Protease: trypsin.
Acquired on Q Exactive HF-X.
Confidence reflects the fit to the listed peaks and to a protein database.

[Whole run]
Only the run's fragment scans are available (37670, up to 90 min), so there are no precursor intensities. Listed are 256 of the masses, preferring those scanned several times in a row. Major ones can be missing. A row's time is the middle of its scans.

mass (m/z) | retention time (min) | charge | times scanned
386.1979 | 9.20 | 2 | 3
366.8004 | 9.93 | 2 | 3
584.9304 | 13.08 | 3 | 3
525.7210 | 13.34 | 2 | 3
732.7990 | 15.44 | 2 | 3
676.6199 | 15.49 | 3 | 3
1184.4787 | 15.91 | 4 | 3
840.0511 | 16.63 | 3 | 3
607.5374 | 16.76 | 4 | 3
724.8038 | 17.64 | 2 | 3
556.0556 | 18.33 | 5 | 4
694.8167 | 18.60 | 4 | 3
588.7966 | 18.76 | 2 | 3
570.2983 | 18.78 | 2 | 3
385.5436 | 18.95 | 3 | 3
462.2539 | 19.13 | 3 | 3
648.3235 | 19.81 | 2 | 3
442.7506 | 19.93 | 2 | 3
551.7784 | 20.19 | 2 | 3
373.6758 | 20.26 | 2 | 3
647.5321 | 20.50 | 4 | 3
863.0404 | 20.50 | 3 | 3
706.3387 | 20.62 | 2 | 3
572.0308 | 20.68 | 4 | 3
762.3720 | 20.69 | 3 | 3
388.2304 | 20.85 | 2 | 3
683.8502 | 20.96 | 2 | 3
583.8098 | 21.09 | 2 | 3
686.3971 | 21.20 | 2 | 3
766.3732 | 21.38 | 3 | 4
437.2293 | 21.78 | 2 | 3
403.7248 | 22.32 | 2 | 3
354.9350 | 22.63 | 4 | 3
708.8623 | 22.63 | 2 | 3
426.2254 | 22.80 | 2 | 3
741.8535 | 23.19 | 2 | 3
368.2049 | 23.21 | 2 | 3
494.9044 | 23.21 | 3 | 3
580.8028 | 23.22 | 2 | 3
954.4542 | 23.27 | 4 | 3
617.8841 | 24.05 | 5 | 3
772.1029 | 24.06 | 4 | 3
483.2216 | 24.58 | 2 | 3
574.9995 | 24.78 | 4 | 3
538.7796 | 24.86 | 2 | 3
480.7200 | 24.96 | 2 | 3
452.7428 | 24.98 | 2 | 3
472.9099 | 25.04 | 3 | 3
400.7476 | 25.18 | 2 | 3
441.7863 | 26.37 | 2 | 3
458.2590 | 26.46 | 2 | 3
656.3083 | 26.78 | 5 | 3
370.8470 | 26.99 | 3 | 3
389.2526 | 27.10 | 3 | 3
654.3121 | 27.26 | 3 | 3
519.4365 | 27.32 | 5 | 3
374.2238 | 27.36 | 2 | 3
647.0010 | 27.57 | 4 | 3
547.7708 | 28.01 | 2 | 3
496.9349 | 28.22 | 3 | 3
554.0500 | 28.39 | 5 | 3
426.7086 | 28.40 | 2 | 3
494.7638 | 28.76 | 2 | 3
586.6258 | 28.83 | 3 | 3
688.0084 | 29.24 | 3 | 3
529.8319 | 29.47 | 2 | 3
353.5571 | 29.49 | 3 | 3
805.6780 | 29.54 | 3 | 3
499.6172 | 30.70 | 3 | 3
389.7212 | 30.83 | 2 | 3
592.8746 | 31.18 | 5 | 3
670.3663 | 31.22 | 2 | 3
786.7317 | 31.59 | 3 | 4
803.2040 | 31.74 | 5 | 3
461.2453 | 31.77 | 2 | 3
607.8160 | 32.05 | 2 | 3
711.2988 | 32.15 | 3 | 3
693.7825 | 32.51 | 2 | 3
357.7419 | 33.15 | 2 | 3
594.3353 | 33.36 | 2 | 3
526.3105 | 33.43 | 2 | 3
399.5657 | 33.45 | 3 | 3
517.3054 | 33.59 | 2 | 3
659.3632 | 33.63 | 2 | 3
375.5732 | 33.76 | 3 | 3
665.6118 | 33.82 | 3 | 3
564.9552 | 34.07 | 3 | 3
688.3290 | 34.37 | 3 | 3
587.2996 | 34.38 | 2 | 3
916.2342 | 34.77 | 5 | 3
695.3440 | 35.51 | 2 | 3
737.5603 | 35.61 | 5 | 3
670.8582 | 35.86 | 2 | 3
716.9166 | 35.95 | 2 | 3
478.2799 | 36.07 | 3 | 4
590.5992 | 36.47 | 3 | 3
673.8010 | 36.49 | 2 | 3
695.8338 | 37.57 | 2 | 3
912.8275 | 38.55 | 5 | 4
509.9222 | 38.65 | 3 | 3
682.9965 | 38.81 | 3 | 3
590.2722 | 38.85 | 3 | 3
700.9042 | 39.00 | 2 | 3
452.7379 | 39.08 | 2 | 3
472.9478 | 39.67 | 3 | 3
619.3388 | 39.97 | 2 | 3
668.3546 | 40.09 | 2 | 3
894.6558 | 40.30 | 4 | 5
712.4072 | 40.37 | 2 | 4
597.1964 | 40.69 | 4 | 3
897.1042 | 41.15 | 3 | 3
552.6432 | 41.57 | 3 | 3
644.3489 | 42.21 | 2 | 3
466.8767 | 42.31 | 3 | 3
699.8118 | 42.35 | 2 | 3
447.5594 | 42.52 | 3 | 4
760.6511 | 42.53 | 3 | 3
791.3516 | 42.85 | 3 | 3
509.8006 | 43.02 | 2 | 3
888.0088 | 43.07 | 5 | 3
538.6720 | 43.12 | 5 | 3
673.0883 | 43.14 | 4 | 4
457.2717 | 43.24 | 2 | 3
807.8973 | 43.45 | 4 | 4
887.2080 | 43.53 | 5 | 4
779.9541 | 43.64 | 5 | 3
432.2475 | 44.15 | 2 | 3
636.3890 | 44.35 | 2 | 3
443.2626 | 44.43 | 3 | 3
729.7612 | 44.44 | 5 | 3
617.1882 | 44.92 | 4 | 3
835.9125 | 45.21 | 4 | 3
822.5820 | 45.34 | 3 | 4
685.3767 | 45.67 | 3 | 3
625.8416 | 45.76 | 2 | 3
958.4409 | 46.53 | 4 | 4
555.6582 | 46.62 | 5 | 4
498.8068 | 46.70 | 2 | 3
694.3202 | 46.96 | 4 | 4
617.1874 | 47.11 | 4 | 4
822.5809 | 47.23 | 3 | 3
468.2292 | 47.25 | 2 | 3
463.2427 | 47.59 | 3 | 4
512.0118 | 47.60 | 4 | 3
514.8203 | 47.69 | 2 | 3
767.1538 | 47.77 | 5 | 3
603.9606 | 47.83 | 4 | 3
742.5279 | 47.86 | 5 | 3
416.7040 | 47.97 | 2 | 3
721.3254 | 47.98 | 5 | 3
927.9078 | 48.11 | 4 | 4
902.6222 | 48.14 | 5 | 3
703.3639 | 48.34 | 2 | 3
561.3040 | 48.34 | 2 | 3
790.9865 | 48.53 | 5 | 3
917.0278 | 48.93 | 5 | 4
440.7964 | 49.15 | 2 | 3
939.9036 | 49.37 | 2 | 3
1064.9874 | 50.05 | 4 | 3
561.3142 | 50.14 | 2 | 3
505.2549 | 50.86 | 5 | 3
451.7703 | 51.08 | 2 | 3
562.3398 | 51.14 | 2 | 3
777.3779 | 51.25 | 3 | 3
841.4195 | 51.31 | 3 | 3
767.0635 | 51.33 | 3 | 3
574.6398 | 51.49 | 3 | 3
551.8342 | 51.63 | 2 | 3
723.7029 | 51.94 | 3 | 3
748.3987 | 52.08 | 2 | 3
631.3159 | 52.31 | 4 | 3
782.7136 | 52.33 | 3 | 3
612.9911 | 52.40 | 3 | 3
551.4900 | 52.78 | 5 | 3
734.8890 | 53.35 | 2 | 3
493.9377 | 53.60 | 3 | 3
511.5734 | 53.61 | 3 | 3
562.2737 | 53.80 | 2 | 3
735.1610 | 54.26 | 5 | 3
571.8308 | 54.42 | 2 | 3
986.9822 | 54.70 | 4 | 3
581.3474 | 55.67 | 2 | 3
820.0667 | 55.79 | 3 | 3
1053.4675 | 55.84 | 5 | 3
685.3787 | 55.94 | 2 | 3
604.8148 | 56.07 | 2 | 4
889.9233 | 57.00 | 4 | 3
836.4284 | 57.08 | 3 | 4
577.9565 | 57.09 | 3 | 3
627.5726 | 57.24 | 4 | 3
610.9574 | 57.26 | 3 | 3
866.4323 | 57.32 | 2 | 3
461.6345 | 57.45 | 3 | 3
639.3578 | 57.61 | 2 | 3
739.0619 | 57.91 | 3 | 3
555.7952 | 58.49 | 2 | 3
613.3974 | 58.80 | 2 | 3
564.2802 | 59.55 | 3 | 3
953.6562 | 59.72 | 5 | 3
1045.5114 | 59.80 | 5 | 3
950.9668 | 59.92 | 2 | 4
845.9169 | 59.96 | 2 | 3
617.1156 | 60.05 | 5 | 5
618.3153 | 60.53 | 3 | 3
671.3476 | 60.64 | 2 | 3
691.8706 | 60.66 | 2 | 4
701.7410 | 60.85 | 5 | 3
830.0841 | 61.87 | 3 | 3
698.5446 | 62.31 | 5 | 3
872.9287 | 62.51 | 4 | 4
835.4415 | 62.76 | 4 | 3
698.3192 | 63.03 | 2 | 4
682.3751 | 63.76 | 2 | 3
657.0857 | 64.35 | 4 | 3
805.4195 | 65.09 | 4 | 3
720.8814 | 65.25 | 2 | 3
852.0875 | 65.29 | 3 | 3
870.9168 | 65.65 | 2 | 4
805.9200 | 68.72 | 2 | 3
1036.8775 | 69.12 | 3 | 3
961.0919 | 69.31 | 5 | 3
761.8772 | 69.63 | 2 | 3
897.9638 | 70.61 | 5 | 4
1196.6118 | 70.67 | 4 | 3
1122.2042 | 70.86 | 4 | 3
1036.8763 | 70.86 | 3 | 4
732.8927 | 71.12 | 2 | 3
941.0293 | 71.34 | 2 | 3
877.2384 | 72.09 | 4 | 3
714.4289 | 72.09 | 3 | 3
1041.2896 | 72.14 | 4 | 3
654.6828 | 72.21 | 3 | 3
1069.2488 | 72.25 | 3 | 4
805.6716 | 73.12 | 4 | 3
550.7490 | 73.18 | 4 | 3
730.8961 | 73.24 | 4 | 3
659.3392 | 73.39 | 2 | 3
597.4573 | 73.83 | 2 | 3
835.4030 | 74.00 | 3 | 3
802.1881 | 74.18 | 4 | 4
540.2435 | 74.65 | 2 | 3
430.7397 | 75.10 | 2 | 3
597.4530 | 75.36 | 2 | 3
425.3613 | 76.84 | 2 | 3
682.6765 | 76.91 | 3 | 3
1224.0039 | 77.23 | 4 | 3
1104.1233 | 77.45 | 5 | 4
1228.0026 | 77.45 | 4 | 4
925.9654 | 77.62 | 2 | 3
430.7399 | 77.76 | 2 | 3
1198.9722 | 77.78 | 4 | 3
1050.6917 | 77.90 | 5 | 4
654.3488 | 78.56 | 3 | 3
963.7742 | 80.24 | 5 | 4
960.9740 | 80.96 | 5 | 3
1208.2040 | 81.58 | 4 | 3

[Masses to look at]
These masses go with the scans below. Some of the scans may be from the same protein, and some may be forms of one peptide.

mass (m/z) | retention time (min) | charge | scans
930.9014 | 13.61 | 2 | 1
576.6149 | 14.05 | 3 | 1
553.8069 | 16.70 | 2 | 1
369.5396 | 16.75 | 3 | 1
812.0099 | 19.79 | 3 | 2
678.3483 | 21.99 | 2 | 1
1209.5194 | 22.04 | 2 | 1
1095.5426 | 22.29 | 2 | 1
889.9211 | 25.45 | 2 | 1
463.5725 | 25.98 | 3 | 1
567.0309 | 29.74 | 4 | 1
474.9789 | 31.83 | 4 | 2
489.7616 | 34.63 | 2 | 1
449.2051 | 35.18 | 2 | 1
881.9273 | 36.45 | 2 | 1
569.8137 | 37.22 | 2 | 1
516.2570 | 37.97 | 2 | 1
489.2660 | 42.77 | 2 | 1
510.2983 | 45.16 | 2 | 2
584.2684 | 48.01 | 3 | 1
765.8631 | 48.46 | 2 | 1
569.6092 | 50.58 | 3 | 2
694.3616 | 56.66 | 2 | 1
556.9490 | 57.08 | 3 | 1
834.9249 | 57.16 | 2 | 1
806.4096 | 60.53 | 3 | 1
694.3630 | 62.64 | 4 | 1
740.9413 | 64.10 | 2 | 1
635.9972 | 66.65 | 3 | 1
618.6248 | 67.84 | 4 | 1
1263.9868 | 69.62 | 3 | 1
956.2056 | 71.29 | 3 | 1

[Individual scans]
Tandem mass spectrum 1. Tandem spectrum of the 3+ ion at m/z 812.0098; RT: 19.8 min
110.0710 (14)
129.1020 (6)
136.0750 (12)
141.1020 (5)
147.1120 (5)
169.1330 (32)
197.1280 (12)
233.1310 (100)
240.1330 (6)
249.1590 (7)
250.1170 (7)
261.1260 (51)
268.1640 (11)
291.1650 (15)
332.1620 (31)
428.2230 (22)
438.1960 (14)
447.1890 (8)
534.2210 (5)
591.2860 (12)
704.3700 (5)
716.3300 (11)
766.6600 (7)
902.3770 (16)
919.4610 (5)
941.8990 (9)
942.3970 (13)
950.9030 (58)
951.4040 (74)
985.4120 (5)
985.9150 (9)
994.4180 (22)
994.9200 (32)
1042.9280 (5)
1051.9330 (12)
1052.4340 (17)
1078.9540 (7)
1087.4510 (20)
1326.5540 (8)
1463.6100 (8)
Assignment: M[Oxidation]LADSPPQDHSC[Carbamidomethyl]C[Carbamidomethyl]SGALYHGSK
ID confidence: 99%
Runners-up: none in contention
Peak annotations: immonium H = 110.07, y1-H2O = 129.10, immonium Y = 136.08, y1 = 147.11, b2-CH4SO = 197.13, a2 = 233.13, b2 = 261.13, b3-CH4SO = 268.16, y3 = 291.17, b3 = 332.16, y4 = 428.22, PPQD internal = 438.20, b4 = 447.19, b5 = 534.22, y5 = 591.29, y6 = 704.37, y16++ = 902.38, y9 = 919.46, y17-H2O++ = 941.90, y17-NH3++ = 942.40, y17++ = 950.90, y17++ M+1 = 951.40, y18-H2O++ = 985.41, y18-NH3++ = 985.92, y18++ = 994.42, y18++ M+1 = 994.92, y19-H2O++ = 1042.93, y19++ = 1051.93, y19++ M+1 = 1052.43, y20++ = 1087.45, y12 = 1326.55, y13 = 1463.61

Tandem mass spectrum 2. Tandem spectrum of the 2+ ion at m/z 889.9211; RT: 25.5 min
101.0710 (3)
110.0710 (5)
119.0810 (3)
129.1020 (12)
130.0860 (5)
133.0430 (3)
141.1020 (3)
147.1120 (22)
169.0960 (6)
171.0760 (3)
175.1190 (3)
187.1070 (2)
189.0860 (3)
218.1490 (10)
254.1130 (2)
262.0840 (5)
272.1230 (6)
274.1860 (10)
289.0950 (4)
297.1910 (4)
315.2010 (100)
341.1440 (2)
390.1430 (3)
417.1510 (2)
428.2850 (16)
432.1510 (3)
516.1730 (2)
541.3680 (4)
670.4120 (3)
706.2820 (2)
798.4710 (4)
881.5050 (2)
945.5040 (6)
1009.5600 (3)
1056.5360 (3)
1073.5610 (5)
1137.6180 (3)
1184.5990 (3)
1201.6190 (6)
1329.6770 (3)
Assignment: STTC[Carbamidomethyl]QQQM[Oxidation]QELLPAK
ID confidence: 99%
Runners-up: none in contention
Peak annotations: immonium Q = 101.07, y1-H2O = 129.10, y1-NH3 = 130.09, immonium C(cam) = 133.04, PA-CO internal = 141.10, y1 = 147.11, PA internal = 169.10, b2-H2O = 171.08, b2 = 189.09, y2 = 218.15, TC[Carbamidomethyl] internal = 262.08, b3-H2O = 272.12, C[Carbamidomethyl]Q internal = 289.10, y3-H2O = 297.19, y3 = 315.20, TC[Carbamidomethyl]Q internal = 390.14, C[Carbamidomethyl]QQ internal = 417.15, y4 = 428.29, b4-H2O = 432.15, y5 = 541.37, y6 = 670.41, b6 = 706.28, y7 = 798.47, y8-CH4SO = 881.51, y8 = 945.50, y9-CH4SO = 1009.56, y9-NH3 = 1056.54, y9 = 1073.56, y10-CH4SO = 1137.62, y10-NH3 = 1184.60, y10 = 1201.62, y11 = 1329.68

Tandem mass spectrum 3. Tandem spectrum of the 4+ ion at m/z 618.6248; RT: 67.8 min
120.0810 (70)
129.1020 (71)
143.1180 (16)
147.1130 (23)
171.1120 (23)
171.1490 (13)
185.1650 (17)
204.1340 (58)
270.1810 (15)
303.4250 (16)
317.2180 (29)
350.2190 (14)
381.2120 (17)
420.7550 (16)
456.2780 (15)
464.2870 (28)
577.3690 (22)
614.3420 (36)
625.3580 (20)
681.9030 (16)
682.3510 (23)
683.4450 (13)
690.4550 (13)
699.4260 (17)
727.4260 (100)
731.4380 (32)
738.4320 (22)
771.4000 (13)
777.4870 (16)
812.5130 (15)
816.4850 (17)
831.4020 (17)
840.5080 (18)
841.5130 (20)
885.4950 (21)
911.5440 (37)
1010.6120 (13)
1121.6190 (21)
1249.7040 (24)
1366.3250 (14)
Assignment: VNRPFLIAVVLKDTQSIIFLGK
ID confidence: 99%
Runners-up: none in contention
Peak annotations: immonium F = 120.08, y1-H2O = 129.10, AV-CO internal = 143.12, y1 = 147.11, AV internal = 171.11, y2 = 204.13, AVV internal = 270.18, y3 = 317.22, b7++ = 420.76, b8++ = 456.28, y4 = 464.29, y5 = 577.37, b5 = 614.34, y11++ = 625.36, y12++ = 681.90, y6 = 690.46, a6 = 699.43, b6 = 727.43, y13++ = 731.44, y7 = 777.49, a7 = 812.51, y15++ = 816.49, b7 = 840.51, b8 = 911.54, b9 = 1010.61, y10 = 1121.62, y11 = 1249.70

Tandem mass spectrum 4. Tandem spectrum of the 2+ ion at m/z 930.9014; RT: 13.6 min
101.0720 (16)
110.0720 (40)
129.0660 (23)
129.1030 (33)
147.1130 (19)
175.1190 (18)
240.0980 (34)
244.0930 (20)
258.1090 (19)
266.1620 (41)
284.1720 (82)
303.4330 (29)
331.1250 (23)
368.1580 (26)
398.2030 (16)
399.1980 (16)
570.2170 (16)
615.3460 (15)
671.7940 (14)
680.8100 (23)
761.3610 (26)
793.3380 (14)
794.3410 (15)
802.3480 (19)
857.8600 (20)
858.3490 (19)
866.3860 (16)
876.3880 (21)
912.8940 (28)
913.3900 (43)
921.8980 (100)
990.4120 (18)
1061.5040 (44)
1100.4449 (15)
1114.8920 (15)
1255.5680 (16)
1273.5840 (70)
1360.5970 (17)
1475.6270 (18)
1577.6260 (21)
Assignment: EQQDSPDGKDSFQDHK
ID confidence: 99%
Runners-up: none in contention
Peak annotations: immonium Q = 101.07, immonium H = 110.07, y1-H2O = 129.10, y1 = 147.11, b2-H2O = 240.10, QD internal = 244.09, b2 = 258.11, y2-H2O = 266.16, y2 = 284.17, QDS internal = 331.13, b3-H2O = 368.16, PDGK internal = 398.20, y3 = 399.20, b5-H2O = 570.22, y12-H2O++ = 671.79, y12++ = 680.81, y6 = 761.36, y14-H2O++ = 793.34, y14++ = 802.35, b15++ = 857.86, y15++ = 866.39, y7 = 876.39, prec-H2O++ = 921.90, y9 = 1061.50, b10 = 1100.44, y11-H2O = 1255.57, y11 = 1273.58, y12 = 1360.60, y13 = 1475.63, b14 = 1577.63

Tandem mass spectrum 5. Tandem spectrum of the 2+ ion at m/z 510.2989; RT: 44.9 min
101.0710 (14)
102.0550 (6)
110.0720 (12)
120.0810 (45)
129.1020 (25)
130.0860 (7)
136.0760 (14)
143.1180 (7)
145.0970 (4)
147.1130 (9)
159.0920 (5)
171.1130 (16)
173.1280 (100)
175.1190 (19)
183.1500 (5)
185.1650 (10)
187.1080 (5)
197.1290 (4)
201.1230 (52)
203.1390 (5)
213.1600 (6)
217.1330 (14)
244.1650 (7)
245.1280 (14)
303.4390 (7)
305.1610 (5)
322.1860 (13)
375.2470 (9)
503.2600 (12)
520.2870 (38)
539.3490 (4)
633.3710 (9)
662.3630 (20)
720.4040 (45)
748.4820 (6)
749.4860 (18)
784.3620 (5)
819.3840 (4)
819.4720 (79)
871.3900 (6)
Assignment: TVVSLPTFR
ID confidence: 99%
Runners-up: none in contention
Peak annotations: immonium F = 120.08, a2 = 173.13, y1 = 175.12, VS internal = 187.11, b2 = 201.12, y2-NH3 = 305.16, y2 = 322.19, y4-NH3 = 503.26, y4 = 520.29, y5 = 633.37, y6 = 720.40, y7 = 819.47

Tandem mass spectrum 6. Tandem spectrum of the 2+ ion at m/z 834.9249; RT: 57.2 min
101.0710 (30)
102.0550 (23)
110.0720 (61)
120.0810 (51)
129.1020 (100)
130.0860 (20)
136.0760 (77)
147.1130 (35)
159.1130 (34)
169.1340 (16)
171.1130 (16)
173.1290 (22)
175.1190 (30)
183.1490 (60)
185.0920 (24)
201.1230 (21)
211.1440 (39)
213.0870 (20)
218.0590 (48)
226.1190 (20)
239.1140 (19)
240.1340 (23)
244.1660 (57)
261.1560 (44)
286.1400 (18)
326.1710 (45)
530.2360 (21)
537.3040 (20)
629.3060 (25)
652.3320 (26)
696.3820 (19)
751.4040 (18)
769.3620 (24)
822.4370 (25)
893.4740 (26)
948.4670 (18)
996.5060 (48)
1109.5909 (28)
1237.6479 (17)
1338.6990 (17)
Assignment: GC[Carbamidomethyl]LTQLYHNIFFR
ID confidence: 99%
Runners-up: none in contention
Peak annotations: immonium Q = 101.07, immonium H = 110.07, immonium F = 120.08, immonium Y = 136.08, y1 = 175.12, b2 = 218.06, y5 = 696.38, y7 = 996.51, y8 = 1109.59, y9 = 1237.65, y10 = 1338.70

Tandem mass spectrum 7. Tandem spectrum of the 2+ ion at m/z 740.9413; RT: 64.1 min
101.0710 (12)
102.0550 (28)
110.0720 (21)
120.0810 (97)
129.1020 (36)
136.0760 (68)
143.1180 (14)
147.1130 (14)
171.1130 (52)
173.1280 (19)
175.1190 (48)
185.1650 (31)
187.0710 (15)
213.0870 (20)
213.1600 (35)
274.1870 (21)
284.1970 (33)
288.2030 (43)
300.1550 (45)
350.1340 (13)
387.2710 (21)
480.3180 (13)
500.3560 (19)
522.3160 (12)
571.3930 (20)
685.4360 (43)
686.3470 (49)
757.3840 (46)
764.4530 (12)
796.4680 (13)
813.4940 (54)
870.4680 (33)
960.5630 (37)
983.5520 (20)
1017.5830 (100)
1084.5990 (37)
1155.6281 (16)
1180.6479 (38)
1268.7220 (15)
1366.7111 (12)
Assignment: VIAITLLAGPEDLR
ID confidence: 99%
Runners-up: none in contention
Peak annotations: immonium E = 102.06, y1 = 175.12, a2 = 185.17, b2 = 213.16, b3 = 284.20, y2 = 288.20, b5-H2O = 480.32, y6 = 686.35, y7 = 757.38, y8 = 870.47, y9 = 983.55, y10 = 1084.60, y11-NH3 = 1180.65, y12 = 1268.72
Probably mixed in: LGEYGFQNALIVR/2 at m/z 740.40, with b2 = 171.11, y2 = 274.19, b3 = 300.16, y3 = 387.27, y4 = 500.36, y5 = 571.39, y6 = 685.44, y7 = 813.49, y8 = 960.56, y9 = 1017.58, y12 = 1366.71

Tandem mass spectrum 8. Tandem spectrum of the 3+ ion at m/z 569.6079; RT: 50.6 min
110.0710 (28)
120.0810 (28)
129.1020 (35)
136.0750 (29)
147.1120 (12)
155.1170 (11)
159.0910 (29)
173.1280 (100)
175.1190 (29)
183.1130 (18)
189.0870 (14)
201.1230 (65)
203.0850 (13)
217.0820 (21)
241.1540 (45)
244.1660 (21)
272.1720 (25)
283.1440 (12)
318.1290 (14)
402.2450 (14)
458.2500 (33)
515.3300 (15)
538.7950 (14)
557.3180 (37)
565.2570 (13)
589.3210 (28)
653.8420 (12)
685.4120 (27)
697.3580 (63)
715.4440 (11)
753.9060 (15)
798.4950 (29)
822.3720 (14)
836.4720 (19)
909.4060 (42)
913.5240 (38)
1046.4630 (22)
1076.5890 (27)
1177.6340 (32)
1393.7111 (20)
Assignment: LSAIEFHSAWAMGMR
ID confidence: 90%
Runners-up: none in contention
Peak annotations: immonium H = 110.07, immonium F = 120.08, immonium W = 159.09, a2 = 173.13, y1 = 175.12, b2-H2O = 183.11, b2 = 201.12, a3 = 244.17, y5 = 565.26, y7 = 822.37, y8 = 909.41, y9 = 1046.46

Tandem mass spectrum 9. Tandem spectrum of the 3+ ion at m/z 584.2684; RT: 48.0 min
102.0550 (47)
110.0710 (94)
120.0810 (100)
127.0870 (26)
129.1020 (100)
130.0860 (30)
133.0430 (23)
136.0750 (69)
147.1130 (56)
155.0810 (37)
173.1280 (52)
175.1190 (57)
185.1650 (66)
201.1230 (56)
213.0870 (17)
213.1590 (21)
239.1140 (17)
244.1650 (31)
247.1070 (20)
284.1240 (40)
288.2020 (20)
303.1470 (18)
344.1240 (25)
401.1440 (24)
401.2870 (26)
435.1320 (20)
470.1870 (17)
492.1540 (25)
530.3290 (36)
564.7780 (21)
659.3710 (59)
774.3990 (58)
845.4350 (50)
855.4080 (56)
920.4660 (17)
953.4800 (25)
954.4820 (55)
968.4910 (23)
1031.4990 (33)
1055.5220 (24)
Assignment: EYC[Carbamidomethyl]GIPGEADEELLR
ID confidence: 99%
Runners-up: none in contention
Peak annotations: a1 = 102.06, immonium C(cam) = 133.04, immonium Y = 136.08, y1 = 175.12, PGE internal = 284.12, y2 = 288.20, y3 = 401.29, b3-H2O = 435.13, PGEAD internal = 470.19, b4-H2O = 492.15, y4 = 530.33, y10++ = 564.78, y5 = 659.37, y6 = 774.40, y7 = 845.44, y9 = 1031.50

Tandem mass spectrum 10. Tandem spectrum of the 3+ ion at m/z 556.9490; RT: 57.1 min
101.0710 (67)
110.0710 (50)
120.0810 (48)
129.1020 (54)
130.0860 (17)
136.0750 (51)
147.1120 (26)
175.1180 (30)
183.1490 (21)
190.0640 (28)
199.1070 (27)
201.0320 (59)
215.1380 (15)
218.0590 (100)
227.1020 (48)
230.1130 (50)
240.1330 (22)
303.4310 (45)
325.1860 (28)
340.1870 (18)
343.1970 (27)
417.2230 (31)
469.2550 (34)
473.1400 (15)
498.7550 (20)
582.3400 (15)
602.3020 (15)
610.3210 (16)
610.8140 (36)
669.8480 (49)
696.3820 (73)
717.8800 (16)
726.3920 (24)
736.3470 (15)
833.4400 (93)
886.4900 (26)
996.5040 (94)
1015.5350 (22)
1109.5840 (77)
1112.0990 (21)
Same neutral mass as scan 6, at another charge and at about the same time. Shared peaks include that scan's b2, y1, y5, y7 and y8.
Assignment: GC[Carbamidomethyl]LTQLYHNIFFR
ID confidence: 99%
Runners-up: none in contention
Peak annotations: immonium Q = 101.07, immonium H = 110.07, immonium F = 120.08, immonium Y = 136.08, y1 = 175.12, a2 = 190.06, LT internal = 215.14, b2 = 218.06, TQ internal = 230.11, LTQ-H2O internal = 325.19, LTQ internal = 343.20, y6++ = 417.22, y3 = 469.26, y7++ = 498.76, y4 = 582.34, y9-NH3++ = 610.81, y10++ = 669.85, y5 = 696.38, y11-NH3++ = 717.88, y11++ = 726.39, y6 = 833.44, y7 = 996.50, y8 = 1109.58

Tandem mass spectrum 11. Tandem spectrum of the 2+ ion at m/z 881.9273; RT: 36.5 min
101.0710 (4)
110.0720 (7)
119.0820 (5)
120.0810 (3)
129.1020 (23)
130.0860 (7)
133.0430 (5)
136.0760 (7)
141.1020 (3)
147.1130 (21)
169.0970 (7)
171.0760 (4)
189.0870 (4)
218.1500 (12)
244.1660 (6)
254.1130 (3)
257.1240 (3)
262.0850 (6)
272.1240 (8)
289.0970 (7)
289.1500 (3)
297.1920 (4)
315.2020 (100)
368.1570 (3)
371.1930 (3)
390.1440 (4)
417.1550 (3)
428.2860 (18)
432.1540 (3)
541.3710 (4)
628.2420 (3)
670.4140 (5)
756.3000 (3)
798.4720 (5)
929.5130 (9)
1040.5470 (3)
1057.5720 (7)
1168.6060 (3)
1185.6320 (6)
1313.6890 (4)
Against scan 2, this peptide measures about 15.99 Da lighter. Shared peaks include scan 2's b2, y1, y2, y3, y4, y5, y6 and y7. Moved by the same mass: scan 2's y8 to 929.51, y9 to 1057.57, y10 to 1185.63, y11 to 1313.69.
Assignment: STTC[Carbamidomethyl]QQQMQELLPAK
ID confidence: 99%
Runners-up: none in contention
Peak annotations: immonium Q = 101.07, y1-H2O = 129.10, y1-NH3 = 130.09, immonium C(cam) = 133.04, PA-CO internal = 141.10, y1 = 147.11, PA internal = 169.10, b2-H2O = 171.08, b2 = 189.09, y2 = 218.15, QQ internal = 257.12, TC[Carbamidomethyl] internal = 262.09, b3-H2O = 272.12, C[Carbamidomethyl]Q internal = 289.10, y3-H2O = 297.19, y3 = 315.20, QEL internal = 371.19, TC[Carbamidomethyl]Q internal = 390.14, C[Carbamidomethyl]QQ internal = 417.16, y4 = 428.29, b4-H2O = 432.15, y5 = 541.37, y6 = 670.41, y7 = 798.47, y8 = 929.51, y9-NH3 = 1040.55, y9 = 1057.57, y10-NH3 = 1168.61, y10 = 1185.63, y11 = 1313.69

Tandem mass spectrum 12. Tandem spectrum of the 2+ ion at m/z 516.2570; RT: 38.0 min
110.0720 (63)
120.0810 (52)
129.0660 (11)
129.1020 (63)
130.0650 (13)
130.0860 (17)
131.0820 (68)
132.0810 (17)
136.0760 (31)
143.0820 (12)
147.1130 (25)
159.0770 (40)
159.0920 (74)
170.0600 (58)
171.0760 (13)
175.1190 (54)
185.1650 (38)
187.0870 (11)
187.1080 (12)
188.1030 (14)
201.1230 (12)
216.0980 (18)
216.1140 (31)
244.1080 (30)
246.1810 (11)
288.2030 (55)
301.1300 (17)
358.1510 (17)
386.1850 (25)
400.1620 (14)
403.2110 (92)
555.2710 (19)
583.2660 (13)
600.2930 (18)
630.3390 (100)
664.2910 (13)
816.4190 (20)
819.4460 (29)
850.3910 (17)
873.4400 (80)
Assignment: SAGWNIPMR
ID confidence: 99%
Runners-up: none in contention
Peak annotations: AG internal = 129.07, a2 = 131.08, b2 = 159.08, immonium W = 159.09, y1 = 175.12, a3 = 188.10, b3 = 216.10, GW-CO internal = 216.11, GW internal = 244.11, WN internal = 301.13, GWN internal = 358.15, y3-NH3 = 386.19, y3 = 403.21, y5 = 630.34, y6 = 816.42, y7 = 873.44

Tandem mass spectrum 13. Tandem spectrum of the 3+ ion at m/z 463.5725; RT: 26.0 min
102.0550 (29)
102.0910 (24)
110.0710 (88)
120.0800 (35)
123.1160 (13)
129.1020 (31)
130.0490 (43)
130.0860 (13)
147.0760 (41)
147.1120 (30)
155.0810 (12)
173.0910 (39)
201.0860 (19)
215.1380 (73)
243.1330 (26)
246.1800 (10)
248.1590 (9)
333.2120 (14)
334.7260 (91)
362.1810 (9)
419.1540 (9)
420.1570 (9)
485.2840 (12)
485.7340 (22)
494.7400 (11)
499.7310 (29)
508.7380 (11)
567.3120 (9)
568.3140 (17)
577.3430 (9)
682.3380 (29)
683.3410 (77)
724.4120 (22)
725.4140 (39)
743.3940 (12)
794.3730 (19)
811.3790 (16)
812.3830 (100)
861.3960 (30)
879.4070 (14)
Assignment: EIHHSFQHLLQ
ID confidence: 45%
Runners-up: none in contention
Peak annotations: a1 = 102.06, immonium H = 110.07, immonium F = 120.08, y1-NH3 = 130.05, y1 = 147.08, a2 = 215.14, b2 = 243.13, b3-H2O = 362.18, b8-H2O++ = 499.73, b8++ = 508.74, b7-H2O = 861.40, b7 = 879.41

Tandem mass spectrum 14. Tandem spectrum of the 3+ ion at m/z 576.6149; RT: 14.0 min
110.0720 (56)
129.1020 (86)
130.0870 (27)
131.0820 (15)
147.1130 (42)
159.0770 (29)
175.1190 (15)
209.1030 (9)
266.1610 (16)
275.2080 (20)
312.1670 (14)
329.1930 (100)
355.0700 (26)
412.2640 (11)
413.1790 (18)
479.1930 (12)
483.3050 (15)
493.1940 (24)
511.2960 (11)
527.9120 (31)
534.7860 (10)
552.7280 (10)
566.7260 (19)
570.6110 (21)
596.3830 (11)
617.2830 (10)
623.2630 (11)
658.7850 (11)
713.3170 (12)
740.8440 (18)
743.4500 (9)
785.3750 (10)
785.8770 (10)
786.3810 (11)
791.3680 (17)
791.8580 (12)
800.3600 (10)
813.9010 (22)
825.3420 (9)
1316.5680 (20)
Assignment: TGEERHDC[Carbamidomethyl]FLAHKK
ID confidence: 99%
Runners-up: none in contention
Peak annotations: immonium H = 110.07, y1-H2O = 129.10, y1-NH3 = 130.09, a2 = 131.08, y1 = 147.11, b2 = 159.08, AH internal = 209.10, HK internal = 266.16, y2 = 275.21, y3 = 412.26, b7++ = 413.18, y4 = 483.31, b8++ = 493.19, b9++ = 566.73, prec-H2O+++ = 570.61, y5 = 596.38, b10++ = 623.26, b11++ = 658.79, y6 = 743.45, y12++ = 785.38, y12++ M+1 = 785.88, y12++ M+2 = 786.38, b13++ = 791.37, y13++ = 813.90, b7 = 825.34, b11 = 1316.57

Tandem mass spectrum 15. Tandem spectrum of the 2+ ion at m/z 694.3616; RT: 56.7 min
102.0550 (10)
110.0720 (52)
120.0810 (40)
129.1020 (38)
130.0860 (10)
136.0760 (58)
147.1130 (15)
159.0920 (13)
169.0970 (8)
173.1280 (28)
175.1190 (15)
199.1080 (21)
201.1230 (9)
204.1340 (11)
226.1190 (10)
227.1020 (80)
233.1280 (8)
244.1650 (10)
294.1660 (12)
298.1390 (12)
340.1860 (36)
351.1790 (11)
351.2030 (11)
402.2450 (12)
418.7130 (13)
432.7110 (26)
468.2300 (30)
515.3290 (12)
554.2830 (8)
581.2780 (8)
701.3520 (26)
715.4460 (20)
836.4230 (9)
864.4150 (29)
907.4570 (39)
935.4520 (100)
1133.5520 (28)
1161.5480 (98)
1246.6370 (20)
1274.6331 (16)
Assignment: LIGSSQDDGLINR
ID confidence: 99%
Runners-up: none in contention
Peak annotations: y1 = 175.12, y3 = 402.25, y4 = 515.33, y11++ = 581.28, b7 = 701.35, y11 = 1161.55, y12 = 1274.63

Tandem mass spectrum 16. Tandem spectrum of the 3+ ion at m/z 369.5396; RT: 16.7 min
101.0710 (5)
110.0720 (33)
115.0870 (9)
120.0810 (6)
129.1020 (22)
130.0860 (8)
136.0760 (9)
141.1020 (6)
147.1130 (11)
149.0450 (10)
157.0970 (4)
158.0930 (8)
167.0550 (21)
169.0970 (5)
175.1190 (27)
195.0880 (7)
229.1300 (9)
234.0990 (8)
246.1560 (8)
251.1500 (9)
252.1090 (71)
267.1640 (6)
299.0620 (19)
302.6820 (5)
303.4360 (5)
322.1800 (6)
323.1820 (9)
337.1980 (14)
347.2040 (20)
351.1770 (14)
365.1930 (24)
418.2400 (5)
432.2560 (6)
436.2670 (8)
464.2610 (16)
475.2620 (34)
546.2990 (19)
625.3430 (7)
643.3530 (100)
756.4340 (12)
Assignment: VGGHLPAGATAR
ID confidence: 99%
Runners-up: none in contention
Peak annotations: immonium H = 110.07, a2 = 129.10, PA-CO internal = 141.10, b2 = 157.10, y1-NH3 = 158.09, PA internal = 169.10, y1 = 175.12, GH internal = 195.09, y2-NH3 = 229.13, y2 = 246.16, HL internal = 251.15, GGH internal = 252.11, y7++ = 322.18, a4 = 323.18, y3 = 347.20, b4 = 351.18, GGHL internal = 365.19, y4 = 418.24, a5 = 436.27, b5 = 464.26, y5 = 475.26, y6 = 546.30, y7-H2O = 625.34, y7 = 643.35, y8 = 756.43

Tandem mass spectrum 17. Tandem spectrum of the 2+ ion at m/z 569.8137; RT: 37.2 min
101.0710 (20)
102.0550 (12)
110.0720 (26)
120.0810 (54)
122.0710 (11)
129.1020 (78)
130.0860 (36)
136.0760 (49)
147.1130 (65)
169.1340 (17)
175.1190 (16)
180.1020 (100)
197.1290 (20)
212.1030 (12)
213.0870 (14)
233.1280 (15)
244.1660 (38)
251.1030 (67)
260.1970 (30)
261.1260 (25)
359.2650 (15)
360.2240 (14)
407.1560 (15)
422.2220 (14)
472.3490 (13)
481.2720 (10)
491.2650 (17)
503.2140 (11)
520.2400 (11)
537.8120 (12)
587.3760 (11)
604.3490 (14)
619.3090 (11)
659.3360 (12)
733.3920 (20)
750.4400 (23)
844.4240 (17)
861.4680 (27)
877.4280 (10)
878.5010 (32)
Assignment: LM[Oxidation]QYDIVIK
ID confidence: 99%
Runners-up: none in contention
Peak annotations: immonium Q = 101.07, y1-H2O = 129.10, y1-NH3 = 130.09, immonium Y = 136.08, y1 = 147.11, b2-CH4SO = 197.13, y2 = 260.20, b2 = 261.13, y3 = 359.27, QYD internal = 407.16, y4 = 472.35, QYDI internal = 520.24, prec-CH4SO++ = 537.81, y5 = 587.38, y6 = 750.44, y7-NH3 = 861.47, y7 = 878.50

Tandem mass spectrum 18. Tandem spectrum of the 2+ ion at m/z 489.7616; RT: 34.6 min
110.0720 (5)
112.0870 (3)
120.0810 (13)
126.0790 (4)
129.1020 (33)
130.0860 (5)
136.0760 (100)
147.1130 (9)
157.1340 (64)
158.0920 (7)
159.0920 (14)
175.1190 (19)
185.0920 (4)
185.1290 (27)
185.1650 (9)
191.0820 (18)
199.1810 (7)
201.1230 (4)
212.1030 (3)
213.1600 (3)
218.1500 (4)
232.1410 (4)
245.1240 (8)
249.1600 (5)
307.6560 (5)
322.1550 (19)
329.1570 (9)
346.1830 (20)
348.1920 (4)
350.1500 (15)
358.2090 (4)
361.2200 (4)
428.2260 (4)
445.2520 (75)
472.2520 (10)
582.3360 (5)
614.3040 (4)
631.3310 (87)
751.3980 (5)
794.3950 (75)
Assignment: ALYWVNGR
ID confidence: 99%
Runners-up: none in contention
Peak annotations: immonium R-NH3 = 112.09, immonium Y = 136.08, a2 = 157.13, y1-NH3 = 158.09, immonium W = 159.09, y1 = 175.12, b2 = 185.13, y2 = 232.14, y5-NH3++ = 307.66, YW-CO internal = 322.16, y3-NH3 = 329.16, y3 = 346.18, b3 = 348.19, YW internal = 350.15, y4-NH3 = 428.23, y4 = 445.25, y5-NH3 = 614.30, y5 = 631.33, y6 = 794.40

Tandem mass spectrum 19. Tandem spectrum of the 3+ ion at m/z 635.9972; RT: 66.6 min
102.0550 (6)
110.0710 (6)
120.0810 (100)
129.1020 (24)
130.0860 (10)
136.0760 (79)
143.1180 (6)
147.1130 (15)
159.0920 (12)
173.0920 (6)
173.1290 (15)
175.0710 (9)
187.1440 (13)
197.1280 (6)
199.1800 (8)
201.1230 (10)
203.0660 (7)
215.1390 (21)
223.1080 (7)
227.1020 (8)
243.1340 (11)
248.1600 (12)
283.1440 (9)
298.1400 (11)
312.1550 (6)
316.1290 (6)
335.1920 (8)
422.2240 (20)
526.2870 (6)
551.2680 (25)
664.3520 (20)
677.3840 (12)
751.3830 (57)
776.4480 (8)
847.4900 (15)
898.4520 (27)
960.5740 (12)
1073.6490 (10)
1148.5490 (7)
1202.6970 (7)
Assignment: LTLESLTSYFSIESSTK
ID confidence: 99%
Runners-up: none in contention
Peak annotations: immonium E = 102.06, immonium F = 120.08, y1-H2O = 129.10, y1-NH3 = 130.09, immonium Y = 136.08, y1 = 147.11, y3-H2O++ = 159.09, SL-CO internal = 173.13, SS internal = 175.07, a2 = 187.14, b2-H2O = 197.13, SL internal = 201.12, b2 = 215.14, LE internal = 243.13, y2 = 248.16, y3 = 335.19, y4 = 422.22, b5-H2O = 526.29, y5 = 551.27, y6 = 664.35, y7 = 751.38, y8 = 898.45, y10 = 1148.55
Probably mixed in: DSITTWEILAVSLSDKK/3 at m/z 636.01, with b2 = 203.07, y6 = 677.38, y7 = 776.45, y8 = 847.49, y9 = 960.57, y11 = 1202.70

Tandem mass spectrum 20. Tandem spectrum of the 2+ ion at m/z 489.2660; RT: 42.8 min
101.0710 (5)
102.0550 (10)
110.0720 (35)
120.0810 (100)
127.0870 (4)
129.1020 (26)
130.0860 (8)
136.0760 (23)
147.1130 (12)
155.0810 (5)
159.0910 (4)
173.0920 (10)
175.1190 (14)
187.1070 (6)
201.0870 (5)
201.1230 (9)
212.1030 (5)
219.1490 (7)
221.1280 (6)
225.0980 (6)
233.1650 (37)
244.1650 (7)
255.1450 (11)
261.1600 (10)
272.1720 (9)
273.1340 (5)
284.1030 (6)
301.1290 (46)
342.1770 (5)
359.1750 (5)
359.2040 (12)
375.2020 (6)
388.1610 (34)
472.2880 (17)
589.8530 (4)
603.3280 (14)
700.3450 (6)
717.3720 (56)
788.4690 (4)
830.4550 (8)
Assignment: FLNMLSPR
ID confidence: 99%
Runners-up: none in contention
Peak annotations: immonium F = 120.08, y1 = 175.12, LS internal = 201.12, a2 = 233.17, y2-NH3 = 255.15, b2 = 261.16, y2 = 272.17, y3-NH3 = 342.18, LNM internal = 359.18, y3 = 359.20, b3 = 375.20, y4 = 472.29, y5 = 603.33, y6-NH3 = 700.35, y6 = 717.37, y7 = 830.46

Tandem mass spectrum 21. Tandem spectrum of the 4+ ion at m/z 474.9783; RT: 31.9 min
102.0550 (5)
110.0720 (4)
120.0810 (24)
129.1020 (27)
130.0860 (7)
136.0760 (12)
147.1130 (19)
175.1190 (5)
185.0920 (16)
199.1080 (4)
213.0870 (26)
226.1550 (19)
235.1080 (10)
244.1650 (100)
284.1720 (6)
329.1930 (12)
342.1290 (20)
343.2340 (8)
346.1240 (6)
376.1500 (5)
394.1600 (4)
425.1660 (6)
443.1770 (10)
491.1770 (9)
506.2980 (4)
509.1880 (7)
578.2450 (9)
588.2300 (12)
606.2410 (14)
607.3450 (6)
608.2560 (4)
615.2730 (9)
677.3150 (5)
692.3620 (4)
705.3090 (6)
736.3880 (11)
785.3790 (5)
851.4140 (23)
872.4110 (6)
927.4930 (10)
Assignment: KIFTSDADFSGITDDHK
ID confidence: 90%
Runners-up: none in contention
Peak annotations: immonium H = 110.07, immonium F = 120.08, y1-H2O = 129.10, y1-NH3 = 130.09, y1 = 147.11, y2 = 284.17, y5 = 615.27, b6 = 692.36, y7 = 785.38, y8 = 872.41

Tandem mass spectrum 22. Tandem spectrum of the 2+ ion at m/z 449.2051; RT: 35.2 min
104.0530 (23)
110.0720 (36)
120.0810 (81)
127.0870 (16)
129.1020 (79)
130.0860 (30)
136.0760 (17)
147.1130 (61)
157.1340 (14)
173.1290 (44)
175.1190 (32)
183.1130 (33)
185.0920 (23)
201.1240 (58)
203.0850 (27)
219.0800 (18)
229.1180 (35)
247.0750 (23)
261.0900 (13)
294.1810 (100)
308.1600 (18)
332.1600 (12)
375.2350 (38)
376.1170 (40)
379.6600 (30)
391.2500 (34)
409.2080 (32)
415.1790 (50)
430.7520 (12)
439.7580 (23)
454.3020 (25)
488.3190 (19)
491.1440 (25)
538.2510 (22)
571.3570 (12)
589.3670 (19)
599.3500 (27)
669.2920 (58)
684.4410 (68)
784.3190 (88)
Assignment: LDMEDFK
ID confidence: 99%
Runners-up: none in contention
Peak annotations: immonium M = 104.05, immonium F = 120.08, y1-H2O = 129.10, y1-NH3 = 130.09, y1 = 147.11, a2 = 201.12, DM-CO internal = 219.08, b2 = 229.12, DM internal = 247.08, ME internal = 261.09, y2 = 294.18, a3 = 332.16, DME internal = 376.12, y3 = 409.21, DMED internal = 491.14, y4 = 538.25, y5 = 669.29, y6 = 784.32

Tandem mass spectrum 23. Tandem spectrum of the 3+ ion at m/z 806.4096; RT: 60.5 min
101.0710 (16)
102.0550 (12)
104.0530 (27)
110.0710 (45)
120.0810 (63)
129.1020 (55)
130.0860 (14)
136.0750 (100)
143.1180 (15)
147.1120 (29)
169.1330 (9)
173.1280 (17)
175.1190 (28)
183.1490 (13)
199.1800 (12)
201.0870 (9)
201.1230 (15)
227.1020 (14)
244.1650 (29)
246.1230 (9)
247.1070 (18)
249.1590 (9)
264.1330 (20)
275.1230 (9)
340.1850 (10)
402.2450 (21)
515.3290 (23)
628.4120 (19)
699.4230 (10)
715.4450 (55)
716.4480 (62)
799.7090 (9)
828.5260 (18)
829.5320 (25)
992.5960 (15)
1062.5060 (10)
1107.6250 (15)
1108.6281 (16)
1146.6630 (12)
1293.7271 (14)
Assignment: HHSDFLSHYFGGVAQTVLVFR
ID confidence: 60%
Runners-up: none in contention
Peak annotations: immonium Q = 101.07, immonium H = 110.07, immonium F = 120.08, immonium Y = 136.08, y1 = 175.12, b2 = 275.12, y6-H2O = 716.45, y11 = 1146.66, y12 = 1293.73

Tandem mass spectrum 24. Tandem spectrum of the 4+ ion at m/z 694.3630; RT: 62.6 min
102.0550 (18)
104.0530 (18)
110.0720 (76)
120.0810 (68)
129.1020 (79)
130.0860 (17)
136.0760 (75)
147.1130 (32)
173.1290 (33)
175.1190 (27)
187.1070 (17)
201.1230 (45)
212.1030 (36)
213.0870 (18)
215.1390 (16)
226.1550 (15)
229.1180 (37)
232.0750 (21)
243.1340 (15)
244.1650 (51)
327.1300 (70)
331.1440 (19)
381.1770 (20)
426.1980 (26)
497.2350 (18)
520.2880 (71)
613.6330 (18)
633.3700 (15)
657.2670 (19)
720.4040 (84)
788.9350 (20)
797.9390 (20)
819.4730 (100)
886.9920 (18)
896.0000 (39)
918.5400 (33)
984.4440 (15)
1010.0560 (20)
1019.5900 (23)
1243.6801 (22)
Relative to scan 5, the neutral mass is about 1754.84 Da heavier. Recurring here: that scan's y1, y4, y5, y6 and y7.
Assignment: PNDVAC[Carbamidomethyl]VLDPVHTISHTVVSLPTFR
ID confidence: 99%
Runners-up: none in contention
Peak annotations: immonium H = 110.07, immonium F = 120.08, IS-CO internal = 173.13, y1 = 175.12, VS internal = 187.11, IS internal = 201.12, b2 = 212.10, DP internal = 213.09, TI internal = 215.14, LD internal = 229.12, AC[Carbamidomethyl] internal = 232.08, b3 = 327.13, VAC[Carbamidomethyl] internal = 331.14, b4 = 426.20, b5 = 497.24, y4 = 520.29, y5 = 633.37, b6 = 657.27, y6 = 720.40, y14-H2O++ = 788.94, y14++ = 797.94, y7 = 819.47, y16-H2O++ = 886.99, y16++ = 896.00, y8 = 918.54, b9 = 984.44, y18++ = 1010.06, y9 = 1019.59, y11 = 1243.68

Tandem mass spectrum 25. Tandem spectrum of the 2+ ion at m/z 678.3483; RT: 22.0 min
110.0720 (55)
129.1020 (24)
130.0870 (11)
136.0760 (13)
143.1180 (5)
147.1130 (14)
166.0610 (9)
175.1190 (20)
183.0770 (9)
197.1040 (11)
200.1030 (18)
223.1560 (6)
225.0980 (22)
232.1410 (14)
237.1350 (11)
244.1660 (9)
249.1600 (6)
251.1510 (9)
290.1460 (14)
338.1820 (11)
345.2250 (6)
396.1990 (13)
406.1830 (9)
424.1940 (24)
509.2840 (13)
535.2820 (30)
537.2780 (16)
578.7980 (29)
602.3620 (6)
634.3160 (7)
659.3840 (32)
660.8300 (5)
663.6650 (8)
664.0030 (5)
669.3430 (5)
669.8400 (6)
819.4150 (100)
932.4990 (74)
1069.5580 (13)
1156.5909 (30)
Assignment: AQSHLC[Carbamidomethyl]GGSIIGR
ID confidence: 99%
Runners-up: none in contention
Peak annotations: immonium H = 110.07, y1 = 175.12, b2-NH3 = 183.08, SH-CO internal = 197.10, b2 = 200.10, HL-CO internal = 223.16, SH internal = 225.10, y2 = 232.14, HL internal = 251.15, SHL internal = 338.18, y3 = 345.23, a4 = 396.20, b8++ = 406.18, b4 = 424.19, a5 = 509.28, y10++ = 535.28, b5 = 537.28, y11++ = 578.80, y6 = 602.36, y12-NH3++ = 634.32, y7 = 659.38, prec-H2O++ = 669.34, prec-NH3++ = 669.84, y8 = 819.42, y9 = 932.50, y10 = 1069.56, y11 = 1156.59

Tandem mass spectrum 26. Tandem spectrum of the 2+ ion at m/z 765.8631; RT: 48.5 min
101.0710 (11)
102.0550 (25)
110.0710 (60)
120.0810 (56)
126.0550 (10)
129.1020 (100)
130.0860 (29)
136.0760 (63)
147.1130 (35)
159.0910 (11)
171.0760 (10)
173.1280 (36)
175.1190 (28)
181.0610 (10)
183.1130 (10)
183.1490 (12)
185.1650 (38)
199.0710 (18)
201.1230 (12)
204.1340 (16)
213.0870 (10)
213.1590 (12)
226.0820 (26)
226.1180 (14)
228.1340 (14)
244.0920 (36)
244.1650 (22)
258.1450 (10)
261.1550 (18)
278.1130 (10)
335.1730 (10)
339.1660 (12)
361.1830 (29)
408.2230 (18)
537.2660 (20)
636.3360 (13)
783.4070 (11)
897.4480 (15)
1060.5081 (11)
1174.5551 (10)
Assignment: ENLNYNFVEFNK
ID confidence: 99%
Runners-up: none in contention
Peak annotations: a1 = 102.06, immonium F = 120.08, y1-H2O = 129.10, y1-NH3 = 130.09, immonium Y = 136.08, y1 = 147.11, b2-H2O = 226.08, NL internal = 228.13, b2 = 244.09, y2 = 261.16, NY internal = 278.11, b3-H2O = 339.17, y3 = 408.22, y4 = 537.27, y5 = 636.34, y6 = 783.41, y7 = 897.45, y8 = 1060.51, y9 = 1174.56

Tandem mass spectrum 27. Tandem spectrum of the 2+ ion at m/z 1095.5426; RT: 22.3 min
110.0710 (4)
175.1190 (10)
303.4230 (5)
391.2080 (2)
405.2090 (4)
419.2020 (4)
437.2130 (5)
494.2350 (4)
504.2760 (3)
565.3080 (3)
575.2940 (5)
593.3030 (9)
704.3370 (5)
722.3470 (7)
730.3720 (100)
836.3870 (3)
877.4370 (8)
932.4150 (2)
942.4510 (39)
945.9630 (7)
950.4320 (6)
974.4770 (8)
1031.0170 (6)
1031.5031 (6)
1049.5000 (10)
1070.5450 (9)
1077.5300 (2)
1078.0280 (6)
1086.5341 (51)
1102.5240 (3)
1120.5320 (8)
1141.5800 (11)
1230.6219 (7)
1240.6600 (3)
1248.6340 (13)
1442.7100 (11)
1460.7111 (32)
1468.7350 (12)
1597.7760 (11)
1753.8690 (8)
Assignment: ELGHGVEGGNVAKPDPEVTER
ID confidence: 99%
Runners-up: none in contention
Peak annotations: immonium H = 110.07, y1 = 175.12, y3 = 405.21, b4-H2O = 419.20, b4 = 437.21, b5 = 494.24, y4 = 504.28, a6 = 565.31, b6-H2O = 575.29, b6 = 593.30, b7-H2O = 704.34, b7 = 722.35, y6 = 730.37, b9 = 836.39, y17++ = 877.44, b10-H2O = 932.42, y8 = 942.45, y18++ = 945.96, b10 = 950.43, y19++ = 974.48, y20++ = 1031.02, b11 = 1049.50, y9 = 1070.55, prec-H2O++ = 1086.53, b12-H2O = 1102.52, b12 = 1120.53, y10 = 1141.58, b13-H2O = 1230.62, y11 = 1240.66, b13 = 1248.63, b15-H2O = 1442.71, b15 = 1460.71, y14 = 1468.74, y15 = 1597.78, y17 = 1753.87

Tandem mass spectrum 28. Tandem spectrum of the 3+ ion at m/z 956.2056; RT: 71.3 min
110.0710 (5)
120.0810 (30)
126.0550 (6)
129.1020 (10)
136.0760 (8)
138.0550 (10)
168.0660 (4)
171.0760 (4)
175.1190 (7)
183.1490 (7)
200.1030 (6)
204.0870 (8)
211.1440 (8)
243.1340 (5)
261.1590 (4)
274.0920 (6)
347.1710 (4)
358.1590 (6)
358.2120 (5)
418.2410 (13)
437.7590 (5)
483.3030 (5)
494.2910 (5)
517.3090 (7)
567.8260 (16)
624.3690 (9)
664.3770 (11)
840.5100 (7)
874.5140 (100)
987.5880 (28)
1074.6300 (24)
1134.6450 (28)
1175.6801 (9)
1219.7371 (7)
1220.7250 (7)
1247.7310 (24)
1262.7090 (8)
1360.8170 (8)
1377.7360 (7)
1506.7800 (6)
Assignment: IVNRPFLFFILEDSTSLPLFVGSVR
ID confidence: 99%
Runners-up: none in contention
Peak annotations: immonium F = 120.08, y1 = 175.12, LP-CO internal = 183.15, LP internal = 211.14, LE internal = 243.13, FL internal = 261.16, LED internal = 358.16, PFL internal = 358.21, y4 = 418.24, y8++ = 437.76, b4 = 483.30, b8++ = 494.29, y5 = 517.31, b9++ = 567.83, b10++ = 624.37, y6 = 664.38, b7 = 840.51, y8 = 874.51, y10 = 1074.63, b9 = 1134.65, y11 = 1175.68, a10 = 1219.74, b10 = 1247.73, y12 = 1262.71, b11 = 1360.82, y13 = 1377.74, y14 = 1506.78

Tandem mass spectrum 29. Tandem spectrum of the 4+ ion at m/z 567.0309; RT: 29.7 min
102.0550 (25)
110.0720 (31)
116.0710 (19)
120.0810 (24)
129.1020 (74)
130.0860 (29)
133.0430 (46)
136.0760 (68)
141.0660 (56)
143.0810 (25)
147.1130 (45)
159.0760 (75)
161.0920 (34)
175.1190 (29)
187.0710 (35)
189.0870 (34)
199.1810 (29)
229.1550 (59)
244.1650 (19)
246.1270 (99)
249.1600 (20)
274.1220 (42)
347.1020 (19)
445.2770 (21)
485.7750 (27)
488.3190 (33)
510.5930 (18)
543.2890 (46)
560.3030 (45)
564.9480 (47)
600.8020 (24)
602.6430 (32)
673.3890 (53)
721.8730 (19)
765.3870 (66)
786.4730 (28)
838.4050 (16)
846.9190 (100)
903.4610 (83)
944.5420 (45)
Assignment: GEC[Carbamidomethyl]IIYSNKDDRPNDLSLR
ID confidence: 99%
Runners-up: none in contention
Peak annotations: immonium E = 102.06, immonium C(cam) = 133.04, immonium Y = 136.08, a2 = 159.08, y1 = 175.12, b2 = 187.07, C[Carbamidomethyl]I-CO internal = 246.13, C[Carbamidomethyl]I internal = 274.12, b3 = 347.10, y8++ = 485.78, y4 = 488.32, y13+++ = 510.59, y9++ = 543.29, y14+++ = 564.95, y10++ = 600.80, y15+++ = 602.64, y12++ = 721.87, y13++ = 765.39, y14-NH3++ = 838.41, y14++ = 846.92, y15++ = 903.46

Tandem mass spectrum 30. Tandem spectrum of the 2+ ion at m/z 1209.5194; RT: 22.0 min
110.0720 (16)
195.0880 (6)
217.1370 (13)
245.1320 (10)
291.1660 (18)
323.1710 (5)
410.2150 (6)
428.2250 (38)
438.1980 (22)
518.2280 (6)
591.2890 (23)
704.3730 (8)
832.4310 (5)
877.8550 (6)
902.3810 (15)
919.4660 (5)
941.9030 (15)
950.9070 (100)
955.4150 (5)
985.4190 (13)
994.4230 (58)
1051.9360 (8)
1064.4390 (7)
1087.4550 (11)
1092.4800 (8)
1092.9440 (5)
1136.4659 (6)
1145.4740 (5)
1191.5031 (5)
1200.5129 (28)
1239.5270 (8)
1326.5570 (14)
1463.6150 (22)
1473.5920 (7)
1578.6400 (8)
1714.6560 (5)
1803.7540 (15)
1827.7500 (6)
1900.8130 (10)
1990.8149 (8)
Relative to scan 1, the neutral mass is about 15.98 Da lighter. Shared peaks include that scan's y9, y12, y13, y16++, y17++, y18++, y19++ and y20++. Shifted by that mass: that scan's b5 to 518.23.
Assignment: MLADSPPQDHSC[Carbamidomethyl]C[Carbamidomethyl]SGALYHGSK
ID confidence: 99%
Runners-up: none in contention
Peak annotations: immonium H = 110.07, HG internal = 195.09, a2 = 217.14, b2 = 245.13, y3 = 291.17, PPQ internal = 323.17, y4-H2O = 410.22, y4 = 428.23, PPQD internal = 438.20, b5 = 518.23, y5 = 591.29, y6 = 704.37, y8 = 832.43, y16++ = 902.38, y9 = 919.47, y17-H2O++ = 941.90, y17++ = 950.91, b9 = 955.42, y18-H2O++ = 985.42, y18++ = 994.42, y19++ = 1051.94, b19++ = 1064.44, y20++ = 1087.46, b10 = 1092.48, b20++ = 1092.94, b21++ = 1136.47, prec-H2O++ = 1200.51, y11 = 1239.53, y12 = 1326.56, y13 = 1463.62, y14 = 1578.64, b16 = 1714.66, y16 = 1803.75, b17 = 1827.75, y17 = 1900.81, b18 = 1990.81

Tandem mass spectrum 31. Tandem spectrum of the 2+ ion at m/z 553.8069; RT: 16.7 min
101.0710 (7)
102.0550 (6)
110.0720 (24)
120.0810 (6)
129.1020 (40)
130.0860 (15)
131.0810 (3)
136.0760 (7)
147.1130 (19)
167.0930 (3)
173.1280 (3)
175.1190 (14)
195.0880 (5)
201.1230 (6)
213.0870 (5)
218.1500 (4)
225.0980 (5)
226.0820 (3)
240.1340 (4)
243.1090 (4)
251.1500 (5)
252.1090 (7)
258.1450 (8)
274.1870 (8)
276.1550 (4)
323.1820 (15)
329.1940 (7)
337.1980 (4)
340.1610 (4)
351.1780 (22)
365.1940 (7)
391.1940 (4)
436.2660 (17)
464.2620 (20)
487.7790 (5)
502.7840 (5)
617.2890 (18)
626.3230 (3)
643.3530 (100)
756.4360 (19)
Same neutral mass as scan 16, at another charge and at about the same time. Shared peaks include scan 16's b4, b5, y1, y7 and y8.
Assignment: VGGHLPAGATAR
ID confidence: 90%
Runners-up: none in contention
Peak annotations: immonium H = 110.07, a2 = 129.10, GH-CO internal = 167.09, y1 = 175.12, GH internal = 195.09, HL internal = 251.15, GGH internal = 252.11, a4 = 323.18, y3-H2O = 329.19, b4 = 351.18, GGHL internal = 365.19, a5 = 436.27, b5 = 464.26, y7-NH3 = 626.32, y7 = 643.35, y8 = 756.44

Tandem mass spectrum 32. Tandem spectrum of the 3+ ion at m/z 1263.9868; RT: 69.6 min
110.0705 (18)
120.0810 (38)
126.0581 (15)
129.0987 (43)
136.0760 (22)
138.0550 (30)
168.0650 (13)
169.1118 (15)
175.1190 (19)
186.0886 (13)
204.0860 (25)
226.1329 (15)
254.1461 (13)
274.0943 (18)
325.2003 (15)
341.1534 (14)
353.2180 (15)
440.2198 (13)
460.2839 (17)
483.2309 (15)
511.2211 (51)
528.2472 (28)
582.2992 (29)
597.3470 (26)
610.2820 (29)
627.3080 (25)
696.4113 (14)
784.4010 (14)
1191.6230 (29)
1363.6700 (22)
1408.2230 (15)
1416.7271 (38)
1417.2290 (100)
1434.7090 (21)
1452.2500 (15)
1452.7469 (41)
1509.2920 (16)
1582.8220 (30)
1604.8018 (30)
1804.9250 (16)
Assignment: VGAADNVFLAPVGVSAAMAMLSLGLAGDTHQEVHTALR
ID confidence: 90%
Runners-up: none in contention
Peak annotations: immonium H = 110.07, immonium F = 120.08, y1 = 175.12, PVGV internal = 353.22, y4 = 460.28, b6 = 528.25, y5 = 597.35, b7-NH3 = 610.28, b7 = 627.31, y6 = 696.41, y10 = 1191.62, y12 = 1363.67, y28-NH3++ = 1408.22, y28++ = 1416.73, y28++ M+1 = 1417.23, y13 = 1434.71, y29++ = 1452.25, y29++ M+1 = 1452.75, y15 = 1604.80, y17 = 1804.93

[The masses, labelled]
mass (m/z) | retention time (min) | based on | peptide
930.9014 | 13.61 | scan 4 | EQQDSPDGKDSFQDHK
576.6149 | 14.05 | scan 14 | TGEERHDC[Carbamidomethyl]FLAHKK
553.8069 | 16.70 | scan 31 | VGGHLPAGATAR
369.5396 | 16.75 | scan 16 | VGGHLPAGATAR
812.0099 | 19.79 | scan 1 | M[Oxidation]LADSPPQDHSC[Carbamidomethyl]C[Carbamidomethyl]SGALYHGSK
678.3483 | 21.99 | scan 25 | AQSHLC[Carbamidomethyl]GGSIIGR
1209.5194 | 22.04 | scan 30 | MLADSPPQDHSC[Carbamidomethyl]C[Carbamidomethyl]SGALYHGSK
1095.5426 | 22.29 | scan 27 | ELGHGVEGGNVAKPDPEVTER
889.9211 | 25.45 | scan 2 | STTC[Carbamidomethyl]QQQM[Oxidation]QELLPAK
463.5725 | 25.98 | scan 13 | EIHHSFQHLLQ (only a guess)
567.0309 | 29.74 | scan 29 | GEC[Carbamidomethyl]IIYSNKDDRPNDLSLR
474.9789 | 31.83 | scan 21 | KIFTSDADFSGITDDHK
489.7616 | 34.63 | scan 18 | ALYWVNGR
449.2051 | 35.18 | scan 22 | LDMEDFK
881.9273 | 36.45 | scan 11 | STTC[Carbamidomethyl]QQQMQELLPAK
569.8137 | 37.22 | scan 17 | LM[Oxidation]QYDIVIK
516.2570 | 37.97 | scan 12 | SAGWNIPMR
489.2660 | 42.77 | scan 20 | FLNMLSPR
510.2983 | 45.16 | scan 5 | TVVSLPTFR
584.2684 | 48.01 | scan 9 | EYC[Carbamidomethyl]GIPGEADEELLR
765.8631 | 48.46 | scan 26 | ENLNYNFVEFNK
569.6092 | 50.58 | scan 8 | LSAIEFHSAWAMGMR
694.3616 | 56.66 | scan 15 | LIGSSQDDGLINR
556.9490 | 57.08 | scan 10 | GC[Carbamidomethyl]LTQLYHNIFFR
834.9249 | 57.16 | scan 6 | GC[Carbamidomethyl]LTQLYHNIFFR
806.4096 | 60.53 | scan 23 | HHSDFLSHYFGGVAQTVLVFR (uncertain)
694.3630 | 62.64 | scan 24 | PNDVAC[Carbamidomethyl]VLDPVHTISHTVVSLPTFR
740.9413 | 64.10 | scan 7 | VIAITLLAGPEDLR
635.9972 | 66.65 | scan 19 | LTLESLTSYFSIESSTK
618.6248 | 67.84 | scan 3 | VNRPFLIAVVLKDTQSIIFLGK
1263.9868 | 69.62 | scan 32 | VGAADNVFLAPVGVSAAMAMLSLGLAGDTHQEVHTALR
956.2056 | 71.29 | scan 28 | IVNRPFLFFILEDSTSLPLFVGSVR